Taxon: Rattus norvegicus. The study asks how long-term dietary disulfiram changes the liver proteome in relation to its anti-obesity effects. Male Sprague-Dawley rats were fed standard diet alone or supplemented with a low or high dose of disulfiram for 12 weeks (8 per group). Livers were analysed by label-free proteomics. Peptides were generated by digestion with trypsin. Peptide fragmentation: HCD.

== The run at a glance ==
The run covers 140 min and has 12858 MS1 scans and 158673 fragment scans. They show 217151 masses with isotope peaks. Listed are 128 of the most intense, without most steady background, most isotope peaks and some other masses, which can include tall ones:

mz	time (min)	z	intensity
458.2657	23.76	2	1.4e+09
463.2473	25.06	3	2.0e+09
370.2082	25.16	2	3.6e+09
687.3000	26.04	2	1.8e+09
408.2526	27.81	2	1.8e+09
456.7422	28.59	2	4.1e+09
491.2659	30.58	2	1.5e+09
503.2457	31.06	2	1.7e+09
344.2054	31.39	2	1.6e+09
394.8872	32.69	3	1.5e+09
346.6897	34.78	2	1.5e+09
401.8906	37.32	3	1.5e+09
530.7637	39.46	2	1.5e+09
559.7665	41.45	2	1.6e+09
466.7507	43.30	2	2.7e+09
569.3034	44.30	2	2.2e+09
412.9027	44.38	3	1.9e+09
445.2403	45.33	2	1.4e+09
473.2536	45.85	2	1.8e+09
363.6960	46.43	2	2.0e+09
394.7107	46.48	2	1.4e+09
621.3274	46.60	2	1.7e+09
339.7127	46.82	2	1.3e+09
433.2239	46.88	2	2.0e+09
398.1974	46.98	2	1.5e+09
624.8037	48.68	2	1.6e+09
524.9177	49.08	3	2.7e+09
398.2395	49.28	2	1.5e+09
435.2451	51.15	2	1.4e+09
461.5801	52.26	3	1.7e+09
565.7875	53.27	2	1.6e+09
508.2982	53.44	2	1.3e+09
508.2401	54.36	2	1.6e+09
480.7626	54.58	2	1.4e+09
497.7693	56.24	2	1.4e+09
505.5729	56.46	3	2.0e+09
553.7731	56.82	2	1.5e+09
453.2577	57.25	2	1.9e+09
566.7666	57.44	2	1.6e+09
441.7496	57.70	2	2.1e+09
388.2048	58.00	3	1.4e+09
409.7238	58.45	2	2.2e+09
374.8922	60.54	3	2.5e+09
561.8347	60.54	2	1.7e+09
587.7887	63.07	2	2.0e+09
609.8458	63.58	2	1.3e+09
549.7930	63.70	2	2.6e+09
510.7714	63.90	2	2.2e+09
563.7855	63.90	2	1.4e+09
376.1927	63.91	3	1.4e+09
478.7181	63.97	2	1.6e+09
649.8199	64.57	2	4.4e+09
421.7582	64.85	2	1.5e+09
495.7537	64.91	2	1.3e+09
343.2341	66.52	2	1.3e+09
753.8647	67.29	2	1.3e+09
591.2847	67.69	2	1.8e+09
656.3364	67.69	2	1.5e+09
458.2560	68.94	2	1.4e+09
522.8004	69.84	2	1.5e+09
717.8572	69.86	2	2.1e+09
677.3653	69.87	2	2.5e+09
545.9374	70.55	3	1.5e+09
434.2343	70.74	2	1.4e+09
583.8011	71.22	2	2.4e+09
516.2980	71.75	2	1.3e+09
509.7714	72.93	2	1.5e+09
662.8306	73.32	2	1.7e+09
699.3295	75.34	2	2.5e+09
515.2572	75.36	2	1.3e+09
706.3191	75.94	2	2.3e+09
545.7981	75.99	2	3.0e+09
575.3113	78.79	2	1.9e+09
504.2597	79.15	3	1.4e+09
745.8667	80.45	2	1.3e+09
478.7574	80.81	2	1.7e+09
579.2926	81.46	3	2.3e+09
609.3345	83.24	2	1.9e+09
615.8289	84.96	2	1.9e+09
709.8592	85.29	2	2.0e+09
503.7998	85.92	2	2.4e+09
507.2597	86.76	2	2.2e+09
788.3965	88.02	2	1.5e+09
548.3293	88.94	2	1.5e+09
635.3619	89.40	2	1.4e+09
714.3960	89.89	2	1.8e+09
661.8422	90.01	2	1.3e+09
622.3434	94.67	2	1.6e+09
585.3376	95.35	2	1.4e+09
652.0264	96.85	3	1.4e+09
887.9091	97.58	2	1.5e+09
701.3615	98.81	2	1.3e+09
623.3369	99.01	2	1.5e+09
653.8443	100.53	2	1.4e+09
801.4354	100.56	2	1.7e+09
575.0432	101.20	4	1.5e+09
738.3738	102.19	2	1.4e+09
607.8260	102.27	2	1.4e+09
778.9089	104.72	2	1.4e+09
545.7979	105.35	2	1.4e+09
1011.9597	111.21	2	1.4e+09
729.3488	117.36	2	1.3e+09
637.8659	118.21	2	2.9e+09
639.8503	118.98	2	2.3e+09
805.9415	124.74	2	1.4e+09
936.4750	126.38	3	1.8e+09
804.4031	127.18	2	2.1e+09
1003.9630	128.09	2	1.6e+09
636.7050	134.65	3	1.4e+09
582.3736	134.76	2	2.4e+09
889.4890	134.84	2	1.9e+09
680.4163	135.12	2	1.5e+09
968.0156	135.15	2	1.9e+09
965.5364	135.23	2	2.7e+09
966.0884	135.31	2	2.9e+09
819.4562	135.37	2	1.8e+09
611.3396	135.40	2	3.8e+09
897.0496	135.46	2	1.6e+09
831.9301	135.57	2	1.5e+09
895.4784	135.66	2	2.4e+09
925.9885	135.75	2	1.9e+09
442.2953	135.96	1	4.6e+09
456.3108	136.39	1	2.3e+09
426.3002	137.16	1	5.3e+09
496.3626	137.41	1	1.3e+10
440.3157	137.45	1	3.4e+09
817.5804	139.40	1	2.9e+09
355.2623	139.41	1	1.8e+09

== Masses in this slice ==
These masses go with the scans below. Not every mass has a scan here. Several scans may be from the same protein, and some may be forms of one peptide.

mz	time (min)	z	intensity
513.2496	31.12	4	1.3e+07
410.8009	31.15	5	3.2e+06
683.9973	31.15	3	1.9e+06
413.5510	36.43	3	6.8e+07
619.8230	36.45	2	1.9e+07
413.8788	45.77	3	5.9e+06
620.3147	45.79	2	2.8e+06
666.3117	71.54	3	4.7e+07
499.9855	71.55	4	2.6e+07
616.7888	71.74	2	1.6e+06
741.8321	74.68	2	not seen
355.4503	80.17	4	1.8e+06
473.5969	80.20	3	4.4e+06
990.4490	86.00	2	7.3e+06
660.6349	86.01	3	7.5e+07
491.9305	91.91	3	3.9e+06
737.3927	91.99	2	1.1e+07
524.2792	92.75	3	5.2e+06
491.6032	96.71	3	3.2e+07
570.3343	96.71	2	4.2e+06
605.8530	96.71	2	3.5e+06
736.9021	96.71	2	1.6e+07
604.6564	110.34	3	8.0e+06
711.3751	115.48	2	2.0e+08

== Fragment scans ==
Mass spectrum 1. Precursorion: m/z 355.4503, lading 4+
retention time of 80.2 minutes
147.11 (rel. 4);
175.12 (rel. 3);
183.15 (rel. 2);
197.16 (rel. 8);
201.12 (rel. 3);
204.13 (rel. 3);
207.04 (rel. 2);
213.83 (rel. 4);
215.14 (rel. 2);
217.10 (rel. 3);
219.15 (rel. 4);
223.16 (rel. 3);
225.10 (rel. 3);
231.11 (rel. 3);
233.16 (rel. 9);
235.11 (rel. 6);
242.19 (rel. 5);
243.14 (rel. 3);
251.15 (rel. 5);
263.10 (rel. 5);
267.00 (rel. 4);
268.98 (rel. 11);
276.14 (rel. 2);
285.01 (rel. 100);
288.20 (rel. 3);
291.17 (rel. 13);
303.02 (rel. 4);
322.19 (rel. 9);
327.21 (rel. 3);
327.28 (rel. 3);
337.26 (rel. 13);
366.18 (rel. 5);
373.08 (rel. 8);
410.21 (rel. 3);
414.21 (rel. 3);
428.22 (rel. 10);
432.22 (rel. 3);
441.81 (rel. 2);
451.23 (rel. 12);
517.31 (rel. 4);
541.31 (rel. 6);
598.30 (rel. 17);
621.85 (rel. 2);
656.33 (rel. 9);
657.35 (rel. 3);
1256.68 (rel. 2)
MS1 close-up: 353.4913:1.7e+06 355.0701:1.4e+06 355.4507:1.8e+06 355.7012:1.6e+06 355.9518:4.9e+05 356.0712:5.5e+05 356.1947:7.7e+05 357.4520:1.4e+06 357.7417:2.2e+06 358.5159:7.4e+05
Ions assigned: {"y1": 147.11, "y2": 204.13, "b2": 242.19, "y3": 291.17, "y4-H2O": 410.21, "y4": 428.22, "b4": 517.31, "y5": 541.31, "y6": 656.33}
Possible identities:
1. LKQFVFDLHSGK [99%]

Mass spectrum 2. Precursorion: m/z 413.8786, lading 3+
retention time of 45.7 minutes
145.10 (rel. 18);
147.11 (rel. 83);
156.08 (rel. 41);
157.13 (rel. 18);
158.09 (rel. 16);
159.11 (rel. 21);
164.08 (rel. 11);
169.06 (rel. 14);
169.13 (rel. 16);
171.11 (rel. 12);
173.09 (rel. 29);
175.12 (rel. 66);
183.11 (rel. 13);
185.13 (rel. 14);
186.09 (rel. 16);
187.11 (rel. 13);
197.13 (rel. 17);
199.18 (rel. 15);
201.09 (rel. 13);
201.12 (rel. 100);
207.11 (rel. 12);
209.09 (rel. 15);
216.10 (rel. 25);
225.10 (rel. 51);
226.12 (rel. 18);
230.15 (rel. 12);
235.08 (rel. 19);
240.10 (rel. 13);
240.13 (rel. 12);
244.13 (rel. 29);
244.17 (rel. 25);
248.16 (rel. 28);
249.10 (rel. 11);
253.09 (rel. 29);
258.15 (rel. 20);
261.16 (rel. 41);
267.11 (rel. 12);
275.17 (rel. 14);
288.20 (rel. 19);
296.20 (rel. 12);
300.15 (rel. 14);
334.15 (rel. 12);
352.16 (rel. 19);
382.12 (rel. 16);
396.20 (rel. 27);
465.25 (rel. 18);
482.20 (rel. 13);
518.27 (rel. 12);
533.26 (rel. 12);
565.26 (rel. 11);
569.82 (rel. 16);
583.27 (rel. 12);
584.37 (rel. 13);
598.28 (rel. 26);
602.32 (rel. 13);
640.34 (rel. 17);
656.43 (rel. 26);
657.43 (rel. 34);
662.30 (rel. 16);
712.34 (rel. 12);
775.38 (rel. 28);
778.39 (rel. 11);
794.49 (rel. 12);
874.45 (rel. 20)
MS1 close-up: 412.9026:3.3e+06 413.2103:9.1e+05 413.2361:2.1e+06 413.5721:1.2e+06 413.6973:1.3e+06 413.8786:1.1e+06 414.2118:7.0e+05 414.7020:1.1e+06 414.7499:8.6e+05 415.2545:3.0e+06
Ions assigned: {"y1": 147.11, "a2": 201.12, "y2-NH3": 258.15, "y2": 275.17, "internal N(deam)HV": 352.16, "b4": 465.25, "y4": 533.26, "y5": 662.30, "y6": 775.38, "y7": 874.45}
Possible identities:
1. LN(deam)HVLEEEQK [95%]

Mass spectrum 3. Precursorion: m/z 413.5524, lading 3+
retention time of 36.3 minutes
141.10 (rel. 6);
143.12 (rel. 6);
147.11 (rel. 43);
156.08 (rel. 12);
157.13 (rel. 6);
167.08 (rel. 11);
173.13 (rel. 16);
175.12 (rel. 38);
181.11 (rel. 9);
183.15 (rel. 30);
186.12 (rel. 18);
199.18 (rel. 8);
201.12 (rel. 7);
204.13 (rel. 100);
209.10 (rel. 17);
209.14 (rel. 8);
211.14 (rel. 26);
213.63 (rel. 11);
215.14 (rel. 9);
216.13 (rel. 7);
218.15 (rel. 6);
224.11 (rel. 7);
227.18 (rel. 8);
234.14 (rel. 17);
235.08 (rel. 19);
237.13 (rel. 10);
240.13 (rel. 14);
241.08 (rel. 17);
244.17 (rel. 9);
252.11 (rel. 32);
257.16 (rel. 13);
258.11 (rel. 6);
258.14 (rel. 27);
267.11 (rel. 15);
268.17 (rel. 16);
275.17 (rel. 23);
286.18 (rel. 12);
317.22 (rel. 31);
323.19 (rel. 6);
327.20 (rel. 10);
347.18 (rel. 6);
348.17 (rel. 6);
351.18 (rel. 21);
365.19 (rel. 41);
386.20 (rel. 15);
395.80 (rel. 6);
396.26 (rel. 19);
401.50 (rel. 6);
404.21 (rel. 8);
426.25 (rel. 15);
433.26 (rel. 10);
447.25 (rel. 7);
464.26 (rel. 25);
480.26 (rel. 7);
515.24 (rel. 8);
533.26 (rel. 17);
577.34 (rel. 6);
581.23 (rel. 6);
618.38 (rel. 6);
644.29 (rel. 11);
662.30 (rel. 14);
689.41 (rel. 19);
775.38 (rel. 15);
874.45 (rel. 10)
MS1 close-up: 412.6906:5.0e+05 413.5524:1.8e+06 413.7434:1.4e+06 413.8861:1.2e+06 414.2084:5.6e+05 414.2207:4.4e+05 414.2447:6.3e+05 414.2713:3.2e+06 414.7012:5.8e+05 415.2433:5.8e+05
Relative to scan 2, this peptide measures about 0.98 Da lighter. The peaks in common include that scan's y1, y2, y4, y5, y6 and y7. Shifted by that mass: scan 2's b4 to 464.26.
Ions assigned: {"y1": 147.11, "y2-H2O": 257.16, "y2-NH3": 258.14, "y2": 275.17, "b3-H2O": 347.18, "b3-NH3": 348.17, "internal NHV": 351.18, "b3": 365.19, "y3-H2O": 386.20, "y3": 404.21, "b4": 464.26, "y4-H2O": 515.24, "y4": 533.26, "b5": 577.34, "y5-H2O": 644.29, "y5": 662.30, "y6": 775.38, "y7": 874.45}
Possible identities:
1. LNHVLEEEQK [99%]

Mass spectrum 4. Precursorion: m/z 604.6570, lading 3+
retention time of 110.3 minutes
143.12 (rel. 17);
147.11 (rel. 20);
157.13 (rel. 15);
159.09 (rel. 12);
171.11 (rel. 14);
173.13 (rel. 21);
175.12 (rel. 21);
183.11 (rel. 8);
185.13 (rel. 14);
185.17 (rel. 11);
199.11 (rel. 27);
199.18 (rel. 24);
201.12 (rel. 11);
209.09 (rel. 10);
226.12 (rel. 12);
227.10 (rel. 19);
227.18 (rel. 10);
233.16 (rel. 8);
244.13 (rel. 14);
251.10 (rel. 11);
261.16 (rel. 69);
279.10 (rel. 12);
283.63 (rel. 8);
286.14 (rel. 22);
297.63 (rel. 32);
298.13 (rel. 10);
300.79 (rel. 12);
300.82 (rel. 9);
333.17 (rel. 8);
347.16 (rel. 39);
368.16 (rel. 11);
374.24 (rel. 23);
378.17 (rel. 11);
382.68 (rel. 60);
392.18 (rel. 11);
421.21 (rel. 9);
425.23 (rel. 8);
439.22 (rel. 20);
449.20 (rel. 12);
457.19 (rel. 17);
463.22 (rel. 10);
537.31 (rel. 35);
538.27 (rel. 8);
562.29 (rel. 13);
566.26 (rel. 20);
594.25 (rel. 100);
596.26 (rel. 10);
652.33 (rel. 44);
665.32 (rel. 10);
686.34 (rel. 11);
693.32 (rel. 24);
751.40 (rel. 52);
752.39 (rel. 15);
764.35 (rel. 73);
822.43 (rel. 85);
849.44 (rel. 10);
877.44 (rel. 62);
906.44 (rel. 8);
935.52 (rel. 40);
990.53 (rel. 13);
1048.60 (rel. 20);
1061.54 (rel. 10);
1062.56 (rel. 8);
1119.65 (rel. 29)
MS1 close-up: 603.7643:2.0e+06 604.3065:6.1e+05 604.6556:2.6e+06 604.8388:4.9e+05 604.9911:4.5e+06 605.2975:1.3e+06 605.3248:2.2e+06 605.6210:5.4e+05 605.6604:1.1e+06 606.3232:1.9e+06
Ions assigned: {"internal VA-CO": 143.12, "y1": 147.11, "internal AL-CO": 157.13, "internal VA": 171.11, "internal AL": 185.13, "a2": 199.11, "internal LI-CO": 199.18, "b2-H2O": 209.09, "b2": 227.10, "internal LI": 227.18, "y2-NH3": 244.13, "internal DY-CO": 251.10, "y2": 261.16, "internal DY": 279.10, "internal AVD": 286.14, "b5^2": 297.63, "b6^2": 347.16, "internal TEH": 368.16, "y3": 374.24, "internal VDY": 378.17, "b7^2": 382.68, "internal DYL": 392.18, "b8^2": 439.22, "internal AVDY": 449.20, "b4": 457.19, "y4": 537.31, "a5": 566.26, "b5": 594.25, "y5": 652.33, "b6": 693.32, "y6": 751.40, "b7": 764.35, "y7": 822.43, "y15-NH3^2": 849.44, "b8": 877.44, "y8": 935.52, "b9": 990.53, "y9": 1048.60, "y10": 1119.65}
Possible identities:
1. PETEHVALIAVDYLNK [99%]

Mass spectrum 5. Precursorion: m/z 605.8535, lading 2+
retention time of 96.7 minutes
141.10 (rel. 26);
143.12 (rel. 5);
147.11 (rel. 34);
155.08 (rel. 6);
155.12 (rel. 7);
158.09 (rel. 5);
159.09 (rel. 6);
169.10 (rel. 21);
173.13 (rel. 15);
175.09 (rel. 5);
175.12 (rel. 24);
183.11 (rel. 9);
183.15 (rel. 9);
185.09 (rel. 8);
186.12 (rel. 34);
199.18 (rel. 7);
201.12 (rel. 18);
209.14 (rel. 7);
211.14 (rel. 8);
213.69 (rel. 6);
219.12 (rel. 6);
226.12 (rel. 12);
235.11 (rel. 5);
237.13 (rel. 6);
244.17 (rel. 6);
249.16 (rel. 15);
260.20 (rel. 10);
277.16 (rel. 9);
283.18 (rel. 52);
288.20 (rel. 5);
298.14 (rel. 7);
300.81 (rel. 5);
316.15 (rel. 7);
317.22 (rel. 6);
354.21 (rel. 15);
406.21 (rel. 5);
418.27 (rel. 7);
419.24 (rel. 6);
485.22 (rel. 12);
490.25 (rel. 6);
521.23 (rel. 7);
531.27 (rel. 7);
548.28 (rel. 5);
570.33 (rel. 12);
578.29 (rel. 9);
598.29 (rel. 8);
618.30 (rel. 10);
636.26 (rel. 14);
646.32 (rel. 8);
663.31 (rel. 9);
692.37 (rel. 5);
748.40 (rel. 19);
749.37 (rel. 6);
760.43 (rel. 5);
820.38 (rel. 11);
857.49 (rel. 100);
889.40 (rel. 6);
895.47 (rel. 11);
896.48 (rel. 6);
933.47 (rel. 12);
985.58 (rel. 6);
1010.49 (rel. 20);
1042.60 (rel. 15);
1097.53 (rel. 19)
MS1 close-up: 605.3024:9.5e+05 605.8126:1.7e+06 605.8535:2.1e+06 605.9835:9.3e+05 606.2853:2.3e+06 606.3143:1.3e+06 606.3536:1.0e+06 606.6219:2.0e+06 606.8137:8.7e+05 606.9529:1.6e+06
Ions assigned: {"a2": 141.10, "y1": 147.11, "b2": 169.10, "b3": 226.12, "y2": 260.20, "internal PGK": 283.18, "b4": 354.21, "internal PLNC(cam)": 485.22, "y10^2": 570.33, "y6": 760.43, "y7": 857.49, "y8": 985.58, "y9": 1042.60}
Possible identities:
1. APGKPLNC(cam)IIK [99%]

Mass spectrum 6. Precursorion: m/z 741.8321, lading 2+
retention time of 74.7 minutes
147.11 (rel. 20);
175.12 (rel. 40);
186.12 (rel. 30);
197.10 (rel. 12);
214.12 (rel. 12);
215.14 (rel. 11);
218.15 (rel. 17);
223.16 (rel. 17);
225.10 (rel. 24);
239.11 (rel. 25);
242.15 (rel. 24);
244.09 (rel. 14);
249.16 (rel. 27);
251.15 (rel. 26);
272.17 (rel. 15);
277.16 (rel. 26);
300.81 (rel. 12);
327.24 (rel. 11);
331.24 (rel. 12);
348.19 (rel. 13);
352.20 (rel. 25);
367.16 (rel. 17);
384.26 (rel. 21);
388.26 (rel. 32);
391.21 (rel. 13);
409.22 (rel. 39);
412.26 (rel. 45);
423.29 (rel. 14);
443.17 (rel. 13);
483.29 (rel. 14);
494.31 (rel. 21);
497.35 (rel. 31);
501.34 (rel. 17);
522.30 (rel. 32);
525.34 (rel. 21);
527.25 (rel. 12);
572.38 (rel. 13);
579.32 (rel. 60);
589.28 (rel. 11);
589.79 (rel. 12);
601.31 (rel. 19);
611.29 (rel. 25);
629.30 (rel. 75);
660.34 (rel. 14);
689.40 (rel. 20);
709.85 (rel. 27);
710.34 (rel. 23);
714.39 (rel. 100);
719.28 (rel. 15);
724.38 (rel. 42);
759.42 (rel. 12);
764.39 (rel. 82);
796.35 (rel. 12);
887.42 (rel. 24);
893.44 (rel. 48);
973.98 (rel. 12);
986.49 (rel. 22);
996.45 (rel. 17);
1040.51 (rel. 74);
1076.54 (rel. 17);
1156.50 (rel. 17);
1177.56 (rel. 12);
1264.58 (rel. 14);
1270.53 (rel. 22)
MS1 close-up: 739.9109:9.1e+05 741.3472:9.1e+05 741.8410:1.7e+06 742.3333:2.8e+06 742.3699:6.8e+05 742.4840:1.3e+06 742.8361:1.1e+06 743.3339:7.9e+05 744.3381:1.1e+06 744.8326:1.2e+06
Ions assigned: {"y1": 175.12, "b4": 443.17, "y9^2": 589.28, "y9^2+i": 589.79, "b6": 719.28, "y6": 764.39, "y7": 893.44, "y8": 1040.51, "y9": 1177.56, "y10": 1264.58}
Possible identities:
1. AM(ox)SHFEPSEYIR [90%]

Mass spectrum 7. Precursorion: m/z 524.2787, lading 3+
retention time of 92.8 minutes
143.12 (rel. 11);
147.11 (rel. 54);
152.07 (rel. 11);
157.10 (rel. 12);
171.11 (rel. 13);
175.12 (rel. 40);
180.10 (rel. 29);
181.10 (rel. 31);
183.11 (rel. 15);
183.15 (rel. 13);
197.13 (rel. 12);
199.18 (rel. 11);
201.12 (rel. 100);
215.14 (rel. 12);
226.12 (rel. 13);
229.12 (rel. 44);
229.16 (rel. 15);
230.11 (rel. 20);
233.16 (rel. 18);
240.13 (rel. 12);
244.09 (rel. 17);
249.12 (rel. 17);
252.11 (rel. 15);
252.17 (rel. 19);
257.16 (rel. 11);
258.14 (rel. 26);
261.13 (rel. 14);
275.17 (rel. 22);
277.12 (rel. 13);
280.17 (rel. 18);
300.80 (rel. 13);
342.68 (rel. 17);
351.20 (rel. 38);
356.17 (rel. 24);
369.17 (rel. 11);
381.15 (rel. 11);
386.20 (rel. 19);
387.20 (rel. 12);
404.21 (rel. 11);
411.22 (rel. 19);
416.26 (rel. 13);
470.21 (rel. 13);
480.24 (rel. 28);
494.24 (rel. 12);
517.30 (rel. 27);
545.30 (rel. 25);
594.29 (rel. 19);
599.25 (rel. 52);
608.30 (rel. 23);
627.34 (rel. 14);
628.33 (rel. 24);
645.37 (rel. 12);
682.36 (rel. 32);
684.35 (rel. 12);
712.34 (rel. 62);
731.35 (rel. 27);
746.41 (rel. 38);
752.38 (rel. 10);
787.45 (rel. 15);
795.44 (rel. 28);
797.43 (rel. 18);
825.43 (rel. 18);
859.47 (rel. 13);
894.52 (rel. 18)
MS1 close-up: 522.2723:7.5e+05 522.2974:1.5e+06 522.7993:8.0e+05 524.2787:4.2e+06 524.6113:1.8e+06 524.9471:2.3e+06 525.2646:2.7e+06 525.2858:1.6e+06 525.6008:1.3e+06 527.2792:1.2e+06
Ions assigned: {"y1": 147.11, "y2-H2O": 257.16, "y2-NH3": 258.14, "y2": 275.17, "b3": 356.17, "internal HNE": 381.15, "y3-H2O": 386.20, "y3": 404.21, "b4": 470.21, "internal HNEL": 494.24, "y4": 517.30, "b5": 599.25, "y5-H2O": 627.34, "y5-NH3": 628.33, "a6": 684.35, "b6": 712.34, "y6": 746.41, "a7": 797.43, "b7": 825.43, "y7": 859.47}
Possible identities:
1. AFHNELLTQLEQK [99%]

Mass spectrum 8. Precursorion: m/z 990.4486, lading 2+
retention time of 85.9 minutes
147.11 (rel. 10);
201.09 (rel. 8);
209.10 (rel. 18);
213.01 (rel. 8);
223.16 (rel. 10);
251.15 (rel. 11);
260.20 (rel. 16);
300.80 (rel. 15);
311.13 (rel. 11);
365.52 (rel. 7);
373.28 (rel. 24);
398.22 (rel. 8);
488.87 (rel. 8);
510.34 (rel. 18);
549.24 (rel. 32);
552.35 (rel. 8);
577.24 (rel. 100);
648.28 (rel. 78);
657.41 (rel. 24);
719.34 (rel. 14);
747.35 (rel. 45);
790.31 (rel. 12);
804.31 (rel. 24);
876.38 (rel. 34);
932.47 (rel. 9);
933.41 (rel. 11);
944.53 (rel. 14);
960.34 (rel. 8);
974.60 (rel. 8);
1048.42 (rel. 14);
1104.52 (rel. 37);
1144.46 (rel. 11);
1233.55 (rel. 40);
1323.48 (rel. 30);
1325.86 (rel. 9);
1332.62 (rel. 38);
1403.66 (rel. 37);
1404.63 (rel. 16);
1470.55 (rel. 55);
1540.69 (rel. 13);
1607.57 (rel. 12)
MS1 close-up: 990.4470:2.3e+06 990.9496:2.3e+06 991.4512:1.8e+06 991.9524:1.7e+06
Ions assigned: {"y1": 147.11, "internal AE": 201.09, "internal HA": 209.10, "internal HI-CO": 223.16, "internal HI": 251.15, "y2": 260.20, "b3": 311.13, "y3": 373.28, "y4": 510.34, "a5": 549.24, "b5": 577.24, "b6": 648.28, "y5": 657.41, "a7": 719.34, "b7": 747.35, "b14^2": 804.31, "b8": 876.38, "y7": 932.47, "b9": 933.41, "b10": 1048.42, "y9": 1104.52, "y10": 1233.55, "b12": 1323.48, "y11": 1332.62, "y12": 1403.66, "b13": 1470.55}
Possible identities:
1. (pyro)-QQAEHAVEGDC(cam)DFHILK [99%]

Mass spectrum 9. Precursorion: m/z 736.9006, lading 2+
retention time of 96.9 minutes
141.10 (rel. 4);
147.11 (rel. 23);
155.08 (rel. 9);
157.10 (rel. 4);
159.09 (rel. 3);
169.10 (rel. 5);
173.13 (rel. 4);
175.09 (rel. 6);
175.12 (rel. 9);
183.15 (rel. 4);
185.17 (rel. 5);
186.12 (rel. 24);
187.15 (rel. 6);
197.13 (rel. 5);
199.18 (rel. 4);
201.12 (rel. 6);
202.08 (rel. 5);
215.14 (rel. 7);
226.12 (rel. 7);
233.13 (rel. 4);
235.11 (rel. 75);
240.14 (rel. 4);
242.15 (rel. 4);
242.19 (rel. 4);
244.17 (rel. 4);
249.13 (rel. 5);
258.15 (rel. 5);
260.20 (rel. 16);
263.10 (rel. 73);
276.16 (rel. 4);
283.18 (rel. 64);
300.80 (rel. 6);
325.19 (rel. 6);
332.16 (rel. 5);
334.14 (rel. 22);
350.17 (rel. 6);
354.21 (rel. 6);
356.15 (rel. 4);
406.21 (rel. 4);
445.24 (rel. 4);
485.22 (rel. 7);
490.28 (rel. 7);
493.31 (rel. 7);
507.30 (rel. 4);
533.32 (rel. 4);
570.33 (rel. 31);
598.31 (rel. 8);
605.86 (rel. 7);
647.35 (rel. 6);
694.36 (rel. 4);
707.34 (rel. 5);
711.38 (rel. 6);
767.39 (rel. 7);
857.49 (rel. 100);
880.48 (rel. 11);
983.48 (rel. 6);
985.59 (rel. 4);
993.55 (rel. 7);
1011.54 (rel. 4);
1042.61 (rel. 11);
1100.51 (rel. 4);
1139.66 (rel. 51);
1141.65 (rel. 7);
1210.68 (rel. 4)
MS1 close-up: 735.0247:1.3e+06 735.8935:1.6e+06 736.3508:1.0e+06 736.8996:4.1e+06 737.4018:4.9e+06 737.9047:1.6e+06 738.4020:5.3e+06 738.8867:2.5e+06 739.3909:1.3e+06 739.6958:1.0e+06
Relative to scan 5, the neutral mass is about 262.09 Da heavier. The two peak together, so the shorter may have broken off the longer in the ion source. The peaks in common include that scan's y1, y2, y7, y8, y9 and y10^2.
Ions assigned: {"internal AP-CO": 141.10, "y1": 147.11, "internal PG": 155.08, "internal AP": 169.10, "internal GK": 186.12, "a2": 235.11, "y2-H2O": 242.19, "y2": 260.20, "b2": 263.10, "internal PGK": 283.18, "internal PLN": 325.19, "b3": 334.14, "internal APGK": 354.21, "internal PLNC(cam)": 485.22, "y4": 533.32, "y10^2": 570.33, "internal PLNC(cam)I": 598.31, "y11^2": 605.86, "y5": 647.35, "internal PLNC(cam)II": 711.38, "y7": 857.49, "y8": 985.59, "y9": 1042.61, "b10": 1100.51, "y10": 1139.66}
Possible identities:
1. DFAPGKPLNC(cam)IIK [99%]

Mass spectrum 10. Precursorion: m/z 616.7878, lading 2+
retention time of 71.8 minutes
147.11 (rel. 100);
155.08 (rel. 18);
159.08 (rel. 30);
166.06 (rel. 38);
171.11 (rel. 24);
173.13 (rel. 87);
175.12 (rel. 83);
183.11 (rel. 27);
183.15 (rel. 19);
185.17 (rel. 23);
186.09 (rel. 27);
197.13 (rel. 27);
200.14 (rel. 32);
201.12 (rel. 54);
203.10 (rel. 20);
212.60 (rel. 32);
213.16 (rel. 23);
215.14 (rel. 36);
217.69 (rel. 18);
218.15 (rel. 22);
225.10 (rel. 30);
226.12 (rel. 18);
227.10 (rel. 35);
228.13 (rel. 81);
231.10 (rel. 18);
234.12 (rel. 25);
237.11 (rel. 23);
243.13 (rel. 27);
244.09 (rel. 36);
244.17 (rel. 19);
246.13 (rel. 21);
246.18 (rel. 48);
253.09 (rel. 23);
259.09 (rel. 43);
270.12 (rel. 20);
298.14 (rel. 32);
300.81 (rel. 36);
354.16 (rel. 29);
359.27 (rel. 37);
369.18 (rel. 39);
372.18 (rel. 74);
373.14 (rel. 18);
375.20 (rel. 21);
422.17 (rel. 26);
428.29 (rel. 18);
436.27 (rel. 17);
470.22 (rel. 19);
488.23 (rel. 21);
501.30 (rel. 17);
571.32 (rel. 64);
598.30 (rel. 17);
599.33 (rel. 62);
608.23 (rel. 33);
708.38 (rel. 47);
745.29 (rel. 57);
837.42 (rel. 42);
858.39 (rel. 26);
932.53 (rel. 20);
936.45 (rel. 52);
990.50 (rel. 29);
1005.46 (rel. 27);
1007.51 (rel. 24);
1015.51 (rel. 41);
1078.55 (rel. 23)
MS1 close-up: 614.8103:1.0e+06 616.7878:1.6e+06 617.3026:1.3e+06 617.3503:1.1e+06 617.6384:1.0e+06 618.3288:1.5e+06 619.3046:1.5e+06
Ions assigned: {"y1": 147.11, "a2": 200.14, "b2": 228.13, "b3": 375.20, "y3": 422.17, "y5": 608.23, "y6": 745.29, "y7": 858.39}
Possible identities:
1. INFLHADC(cam)DK [99%]

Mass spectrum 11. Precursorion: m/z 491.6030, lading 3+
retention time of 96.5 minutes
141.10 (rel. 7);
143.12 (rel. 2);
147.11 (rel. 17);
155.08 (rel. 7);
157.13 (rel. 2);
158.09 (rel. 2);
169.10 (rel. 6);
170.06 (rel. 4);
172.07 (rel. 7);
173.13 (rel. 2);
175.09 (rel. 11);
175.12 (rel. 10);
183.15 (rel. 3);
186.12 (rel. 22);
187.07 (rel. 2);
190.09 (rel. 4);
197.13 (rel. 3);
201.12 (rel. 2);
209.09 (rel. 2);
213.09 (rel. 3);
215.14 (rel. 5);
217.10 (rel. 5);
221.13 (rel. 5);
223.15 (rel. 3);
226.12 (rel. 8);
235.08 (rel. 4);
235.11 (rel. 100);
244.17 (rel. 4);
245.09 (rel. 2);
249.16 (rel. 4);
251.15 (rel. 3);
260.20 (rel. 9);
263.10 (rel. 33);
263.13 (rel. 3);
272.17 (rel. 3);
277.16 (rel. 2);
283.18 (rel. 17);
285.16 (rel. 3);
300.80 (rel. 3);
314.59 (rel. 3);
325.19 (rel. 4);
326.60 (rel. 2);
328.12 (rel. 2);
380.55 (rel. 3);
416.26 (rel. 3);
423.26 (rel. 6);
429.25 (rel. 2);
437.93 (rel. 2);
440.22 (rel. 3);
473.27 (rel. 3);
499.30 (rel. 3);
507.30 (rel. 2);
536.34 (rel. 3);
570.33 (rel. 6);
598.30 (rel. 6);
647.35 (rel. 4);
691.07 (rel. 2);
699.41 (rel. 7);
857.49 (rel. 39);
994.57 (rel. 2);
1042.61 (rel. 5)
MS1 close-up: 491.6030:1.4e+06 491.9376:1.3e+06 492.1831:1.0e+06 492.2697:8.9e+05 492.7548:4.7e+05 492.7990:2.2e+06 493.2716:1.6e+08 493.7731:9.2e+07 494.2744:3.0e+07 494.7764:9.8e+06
Same neutral mass as scan 9, in a different charge state and at about the same time. Recurring here: scan 9's b2, y1, y2, y5, y7 and y9.
Ions assigned: {"internal AP-CO": 141.10, "y1": 147.11, "internal PG": 155.08, "internal AP": 169.10, "internal GK": 186.12, "internal APG": 226.12, "a2": 235.11, "b2-H2O": 245.09, "y2": 260.20, "b2": 263.10, "internal PGK": 283.18, "internal PLN": 325.19, "y10^3": 380.55, "y7^2": 429.25, "b6-H2O": 598.30, "y5": 647.35, "y7": 857.49, "y9": 1042.61}
Possible identities:
1. DFAPGKPLNC(cam)IIK [99%]

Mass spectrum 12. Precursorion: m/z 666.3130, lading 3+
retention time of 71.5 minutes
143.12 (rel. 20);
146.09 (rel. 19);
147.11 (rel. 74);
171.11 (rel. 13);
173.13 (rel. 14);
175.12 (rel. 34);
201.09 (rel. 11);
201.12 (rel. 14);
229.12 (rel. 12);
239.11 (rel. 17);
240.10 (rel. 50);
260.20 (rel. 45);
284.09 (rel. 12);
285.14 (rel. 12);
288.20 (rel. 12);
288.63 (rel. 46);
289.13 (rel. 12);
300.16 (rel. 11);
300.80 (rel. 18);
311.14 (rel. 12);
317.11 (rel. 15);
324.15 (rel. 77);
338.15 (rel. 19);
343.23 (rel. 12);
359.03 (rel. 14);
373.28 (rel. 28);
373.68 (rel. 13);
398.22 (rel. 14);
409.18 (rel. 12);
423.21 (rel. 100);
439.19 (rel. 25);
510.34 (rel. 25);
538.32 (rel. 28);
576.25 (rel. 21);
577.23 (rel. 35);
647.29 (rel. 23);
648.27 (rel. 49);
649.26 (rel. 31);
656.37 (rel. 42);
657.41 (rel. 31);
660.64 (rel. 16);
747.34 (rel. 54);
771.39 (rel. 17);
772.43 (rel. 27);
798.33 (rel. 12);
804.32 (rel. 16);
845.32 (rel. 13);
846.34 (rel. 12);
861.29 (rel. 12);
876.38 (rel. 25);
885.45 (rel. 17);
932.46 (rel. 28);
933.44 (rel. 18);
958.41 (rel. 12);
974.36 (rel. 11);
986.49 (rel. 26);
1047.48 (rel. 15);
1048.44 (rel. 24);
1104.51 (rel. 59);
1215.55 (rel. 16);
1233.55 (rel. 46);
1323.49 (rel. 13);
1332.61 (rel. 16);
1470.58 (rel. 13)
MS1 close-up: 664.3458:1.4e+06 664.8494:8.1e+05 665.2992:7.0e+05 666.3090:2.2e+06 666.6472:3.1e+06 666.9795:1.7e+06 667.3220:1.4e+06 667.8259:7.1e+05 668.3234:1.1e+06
Compared with scan 8, the neutral mass is about 17.03 Da heavier. The peaks in common include scan 8's y2, y3, y4, y5, y7, y9, y10 and y11.
Ions assigned: {"internal AV-CO": 143.12, "y1": 147.11, "internal AV": 171.11, "internal AE": 201.09, "internal VE-CO": 201.12, "internal VE": 229.12, "b2-H2O": 239.11, "b2-NH3": 240.10, "y2": 260.20, "internal FH": 285.14, "b5-H2O^2": 288.63, "internal AVE": 300.16, "b3-NH3": 311.14, "b6-H2O^2": 324.15, "internal AEH": 338.15, "y3": 373.28, "b7-H2O^2": 373.68, "internal FHI": 398.22, "b4-H2O": 439.19, "y4": 510.34, "b5-H2O": 576.25, "b5-NH3": 577.23, "b6-H2O": 647.29, "b6-NH3": 648.27, "y5": 657.41, "precursor-NH3^3": 660.64, "b7-NH3": 747.34, "y6": 772.43, "b14-NH3^2": 804.32, "b8-NH3": 876.38, "y7": 932.46, "y8": 1047.48, "b10-NH3": 1048.44, "y9": 1104.51, "y10-H2O": 1215.55, "y10": 1233.55, "b12-NH3": 1323.49, "y11": 1332.61, "b13-NH3": 1470.58}
Possible identities:
1. QQAEHAVEGDC(cam)DFHILK [99%]

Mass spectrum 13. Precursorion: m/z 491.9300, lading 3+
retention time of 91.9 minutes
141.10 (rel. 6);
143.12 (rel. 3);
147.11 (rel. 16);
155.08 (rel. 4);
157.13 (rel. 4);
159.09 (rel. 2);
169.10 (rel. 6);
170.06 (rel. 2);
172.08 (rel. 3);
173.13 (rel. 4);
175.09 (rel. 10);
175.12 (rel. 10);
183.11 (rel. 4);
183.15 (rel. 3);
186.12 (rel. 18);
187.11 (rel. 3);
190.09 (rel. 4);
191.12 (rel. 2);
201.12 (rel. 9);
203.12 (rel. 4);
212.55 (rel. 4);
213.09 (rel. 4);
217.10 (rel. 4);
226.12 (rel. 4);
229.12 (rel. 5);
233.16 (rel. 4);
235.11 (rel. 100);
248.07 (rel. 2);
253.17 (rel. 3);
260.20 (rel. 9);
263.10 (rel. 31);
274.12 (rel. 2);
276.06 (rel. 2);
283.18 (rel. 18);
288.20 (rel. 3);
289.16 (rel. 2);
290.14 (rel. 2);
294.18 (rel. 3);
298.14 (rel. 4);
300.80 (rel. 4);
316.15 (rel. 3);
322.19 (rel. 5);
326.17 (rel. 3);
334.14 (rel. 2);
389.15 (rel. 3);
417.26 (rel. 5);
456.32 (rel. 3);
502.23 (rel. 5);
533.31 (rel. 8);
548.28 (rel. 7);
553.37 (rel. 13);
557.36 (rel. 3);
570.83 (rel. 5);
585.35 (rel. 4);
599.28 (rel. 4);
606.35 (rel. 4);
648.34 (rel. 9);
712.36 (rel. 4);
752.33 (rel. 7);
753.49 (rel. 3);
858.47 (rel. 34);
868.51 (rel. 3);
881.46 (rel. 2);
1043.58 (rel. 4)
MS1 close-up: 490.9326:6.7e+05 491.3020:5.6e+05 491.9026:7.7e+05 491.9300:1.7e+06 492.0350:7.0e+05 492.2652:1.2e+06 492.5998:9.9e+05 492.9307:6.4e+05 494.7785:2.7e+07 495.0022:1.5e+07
Compared with scan 11, the neutral mass is about 0.98 Da heavier. The peaks in common include scan 11's b2, y1 and y2. Shifted by that mass: scan 11's y5 to 648.34, y7 to 858.47, y9 to 1043.58.
Ions assigned: {"internal AP-CO": 141.10, "y1": 147.11, "internal PG": 155.08, "internal AP": 169.10, "internal GK": 186.12, "internal LN(deam)-CO": 201.12, "internal APG": 226.12, "internal LN(deam)": 229.12, "a2": 235.11, "internal N(deam)C(cam)-CO": 248.07, "y2": 260.20, "b2": 263.10, "internal C(cam)I": 274.12, "internal N(deam)C(cam)": 276.06, "internal PGK": 283.18, "internal PLN(deam)": 326.17, "b3": 334.14, "internal LN(deam)C(cam)": 389.15, "internal LN(deam)C(cam)I": 502.23, "y4": 533.31, "y10^2": 570.83, "b6-NH3": 599.28, "y5": 648.34, "y7": 858.47, "y9": 1043.58}
Possible identities:
1. DFAPGKPLN(deam)C(cam)IIK [99%]

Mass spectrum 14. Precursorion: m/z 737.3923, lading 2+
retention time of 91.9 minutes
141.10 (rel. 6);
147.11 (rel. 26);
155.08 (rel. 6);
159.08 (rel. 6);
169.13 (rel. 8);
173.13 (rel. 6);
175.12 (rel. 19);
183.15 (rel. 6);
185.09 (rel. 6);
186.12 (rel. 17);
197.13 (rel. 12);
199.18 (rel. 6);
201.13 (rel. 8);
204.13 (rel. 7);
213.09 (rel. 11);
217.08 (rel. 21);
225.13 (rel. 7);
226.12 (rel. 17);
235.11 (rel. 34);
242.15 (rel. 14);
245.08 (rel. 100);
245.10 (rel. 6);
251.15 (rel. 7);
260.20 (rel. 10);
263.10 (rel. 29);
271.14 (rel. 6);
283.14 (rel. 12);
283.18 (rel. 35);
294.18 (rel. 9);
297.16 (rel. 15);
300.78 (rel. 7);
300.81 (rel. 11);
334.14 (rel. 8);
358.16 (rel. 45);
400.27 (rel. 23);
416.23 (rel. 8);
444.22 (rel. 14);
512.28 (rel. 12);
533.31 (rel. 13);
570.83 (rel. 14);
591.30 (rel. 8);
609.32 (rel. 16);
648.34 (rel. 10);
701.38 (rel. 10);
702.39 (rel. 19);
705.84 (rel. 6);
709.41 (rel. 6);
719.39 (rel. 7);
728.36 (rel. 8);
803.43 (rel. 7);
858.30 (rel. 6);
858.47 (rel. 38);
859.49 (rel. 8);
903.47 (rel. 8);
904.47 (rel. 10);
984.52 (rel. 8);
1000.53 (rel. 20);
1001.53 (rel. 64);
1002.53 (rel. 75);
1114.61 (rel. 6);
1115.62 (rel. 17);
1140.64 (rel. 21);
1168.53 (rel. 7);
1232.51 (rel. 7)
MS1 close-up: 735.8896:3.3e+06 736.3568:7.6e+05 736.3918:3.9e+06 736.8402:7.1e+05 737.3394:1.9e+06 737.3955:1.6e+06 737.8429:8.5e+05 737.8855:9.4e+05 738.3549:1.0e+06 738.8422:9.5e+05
The same neutral mass as scan 13, in a different charge state and at about the same time. Shared peaks include that scan's b2, b3, y1, y2, y4, y5, y7 and y10^2.
Ions assigned: {"y1": 147.11, "a2": 235.11, "y2": 260.20, "b2": 263.10, "b3": 334.14, "y4": 533.31, "y10^2": 570.83, "y5": 648.34, "y7": 858.47, "y10": 1140.64}
Possible identities:
1. DFAPGKPLN(deam)C(cam)IIK [99%]

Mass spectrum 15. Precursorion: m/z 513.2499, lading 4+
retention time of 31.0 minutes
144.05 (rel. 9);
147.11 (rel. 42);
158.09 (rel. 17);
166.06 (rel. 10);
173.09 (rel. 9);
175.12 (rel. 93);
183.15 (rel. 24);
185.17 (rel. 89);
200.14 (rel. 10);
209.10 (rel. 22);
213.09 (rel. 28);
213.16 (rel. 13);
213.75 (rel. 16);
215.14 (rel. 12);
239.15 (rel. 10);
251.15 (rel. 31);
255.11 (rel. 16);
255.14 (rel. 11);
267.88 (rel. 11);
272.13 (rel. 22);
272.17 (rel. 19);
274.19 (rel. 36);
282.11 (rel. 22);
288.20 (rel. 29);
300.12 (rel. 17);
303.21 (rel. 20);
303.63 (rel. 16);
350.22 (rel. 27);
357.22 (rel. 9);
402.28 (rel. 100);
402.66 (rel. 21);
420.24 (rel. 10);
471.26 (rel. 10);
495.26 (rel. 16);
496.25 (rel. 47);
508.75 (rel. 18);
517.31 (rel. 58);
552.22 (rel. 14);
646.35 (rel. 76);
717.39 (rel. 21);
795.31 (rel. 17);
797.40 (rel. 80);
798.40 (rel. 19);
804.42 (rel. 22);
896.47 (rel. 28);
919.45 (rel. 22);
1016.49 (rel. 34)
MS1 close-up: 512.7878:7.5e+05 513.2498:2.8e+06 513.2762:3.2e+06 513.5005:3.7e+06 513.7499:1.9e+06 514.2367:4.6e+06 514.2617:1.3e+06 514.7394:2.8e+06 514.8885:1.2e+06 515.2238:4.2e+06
Ions assigned: {"y1": 147.11, "a2": 185.17, "internal HA": 209.10, "internal PD": 213.09, "b2": 213.16, "internal LH": 251.15, "internal PDS-H2O": 282.11, "internal PDS": 300.12, "y2": 303.21, "b3": 350.22, "y3": 402.28, "y9^2": 508.75, "y4": 517.31, "y5": 646.35, "y6": 717.39, "y7": 804.42, "y8": 919.45, "y9": 1016.49}
Possible identities:
1. VLHAQC(cam)HSTPDSAEDVRK [99%]

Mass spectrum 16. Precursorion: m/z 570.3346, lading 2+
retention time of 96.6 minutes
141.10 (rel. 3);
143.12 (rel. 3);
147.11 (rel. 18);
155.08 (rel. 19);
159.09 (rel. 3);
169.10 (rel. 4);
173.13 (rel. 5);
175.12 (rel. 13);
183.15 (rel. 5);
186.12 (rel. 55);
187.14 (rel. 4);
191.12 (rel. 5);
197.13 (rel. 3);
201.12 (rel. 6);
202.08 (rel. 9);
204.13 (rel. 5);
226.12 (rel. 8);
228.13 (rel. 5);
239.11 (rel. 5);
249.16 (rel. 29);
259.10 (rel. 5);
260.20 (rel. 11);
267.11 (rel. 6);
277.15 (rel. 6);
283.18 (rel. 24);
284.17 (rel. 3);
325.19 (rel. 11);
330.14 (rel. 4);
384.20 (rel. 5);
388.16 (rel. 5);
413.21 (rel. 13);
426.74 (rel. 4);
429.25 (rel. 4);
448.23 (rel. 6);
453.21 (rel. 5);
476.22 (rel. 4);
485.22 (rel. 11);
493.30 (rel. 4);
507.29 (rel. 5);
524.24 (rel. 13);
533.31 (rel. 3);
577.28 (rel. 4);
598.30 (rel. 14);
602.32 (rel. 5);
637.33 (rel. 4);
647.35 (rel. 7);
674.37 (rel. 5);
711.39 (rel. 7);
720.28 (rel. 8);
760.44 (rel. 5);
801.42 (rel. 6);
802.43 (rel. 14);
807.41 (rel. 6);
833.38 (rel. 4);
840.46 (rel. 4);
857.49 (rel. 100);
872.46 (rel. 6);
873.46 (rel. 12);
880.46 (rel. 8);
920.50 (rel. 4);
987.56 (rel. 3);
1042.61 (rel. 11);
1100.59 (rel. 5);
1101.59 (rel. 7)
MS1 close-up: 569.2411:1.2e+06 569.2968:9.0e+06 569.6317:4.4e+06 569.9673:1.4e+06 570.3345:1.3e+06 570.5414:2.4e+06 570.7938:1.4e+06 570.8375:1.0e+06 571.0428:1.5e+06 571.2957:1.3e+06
Compared with scan 5, this peptide measures about 71.04 Da lighter. The two peak together, so the shorter may have broken off the longer in the ion source. Shared peaks include that scan's y1, y2, y6, y7 and y9. Moved by the same mass: that scan's b3 to 155.08 (b2 here), b4 to 283.18 (b3 here).
Ions assigned: {"y1": 147.11, "b2": 155.08, "y2": 260.20, "b3": 283.18, "internal PLN": 325.19, "b7^2": 384.20, "internal LNC(cam)": 388.16, "y7^2": 429.25, "internal PLNC(cam)": 485.22, "y8^2": 493.30, "y4": 533.31, "internal PLNC(cam)I": 598.30, "y5": 647.35, "internal PLNC(cam)II": 711.39, "y6": 760.44, "y7-NH3": 840.46, "y7": 857.49, "b8": 880.46, "y9": 1042.61}
Possible identities:
1. PGKPLNC(cam)IIK [99%]

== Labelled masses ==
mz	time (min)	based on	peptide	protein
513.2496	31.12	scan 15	VLHAQC(cam)HSTPDSAEDVRK	Ahsg
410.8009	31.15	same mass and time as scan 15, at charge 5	VLHAQC(cam)HSTPDSAEDVRK	Ahsg
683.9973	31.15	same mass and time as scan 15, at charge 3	VLHAQC(cam)HSTPDSAEDVRK	Ahsg
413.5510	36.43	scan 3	LNHVLEEEQK	Coq9
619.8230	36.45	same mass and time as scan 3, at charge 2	LNHVLEEEQK	Coq9
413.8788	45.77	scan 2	LN(deam)HVLEEEQK	Coq9
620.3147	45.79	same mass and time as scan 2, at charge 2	LN(deam)HVLEEEQK	Coq9
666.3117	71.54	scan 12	QQAEHAVEGDC(cam)DFHILK	Ahsg
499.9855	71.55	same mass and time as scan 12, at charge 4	QQAEHAVEGDC(cam)DFHILK	Ahsg
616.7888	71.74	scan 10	INFLHADC(cam)DK	Erp44
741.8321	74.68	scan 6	AM(ox)SHFEPSEYIR	Aco2
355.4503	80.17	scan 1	LKQFVFDLHSGK	Erp44
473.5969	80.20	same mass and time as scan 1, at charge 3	LKQFVFDLHSGK	Erp44
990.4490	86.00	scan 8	(pyro)-QQAEHAVEGDC(cam)DFHILK	Ahsg
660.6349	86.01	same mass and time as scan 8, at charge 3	(pyro)-QQAEHAVEGDC(cam)DFHILK	Ahsg
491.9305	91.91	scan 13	DFAPGKPLN(deam)C(cam)IIK	Aco2
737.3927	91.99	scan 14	DFAPGKPLN(deam)C(cam)IIK	Aco2
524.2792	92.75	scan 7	AFHNELLTQLEQK	Baiap2
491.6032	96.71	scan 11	DFAPGKPLNC(cam)IIK	Aco2
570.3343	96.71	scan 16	PGKPLNC(cam)IIK	Aco2
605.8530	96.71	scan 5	APGKPLNC(cam)IIK	Aco2
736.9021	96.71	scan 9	DFAPGKPLNC(cam)IIK	Aco2
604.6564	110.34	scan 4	PETEHVALIAVDYLNK	Ahsg
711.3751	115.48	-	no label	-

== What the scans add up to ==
- Scans 1 and 10: 2 peptides of Endoplasmic reticulum resident protein 44 (Erp44, A6KJF6). These scans cover residues 294-303 and 344-355 of its 406 residues.
- Scans 4, 8, 12 and 15: 3 peptides of Alpha-2-HS-glycoprotein (Ahsg, P24090). These scans cover residues 35-50, 104-120 and 127-144 of its 352 residues.
- Scans 5, 6, 9, 11, 13, 14 and 16: 4 peptides of Aconitate hydratase, mitochondrial (Aco2, Q9ER34). These scans cover residues 33-44 and 731-743 of its 780 residues.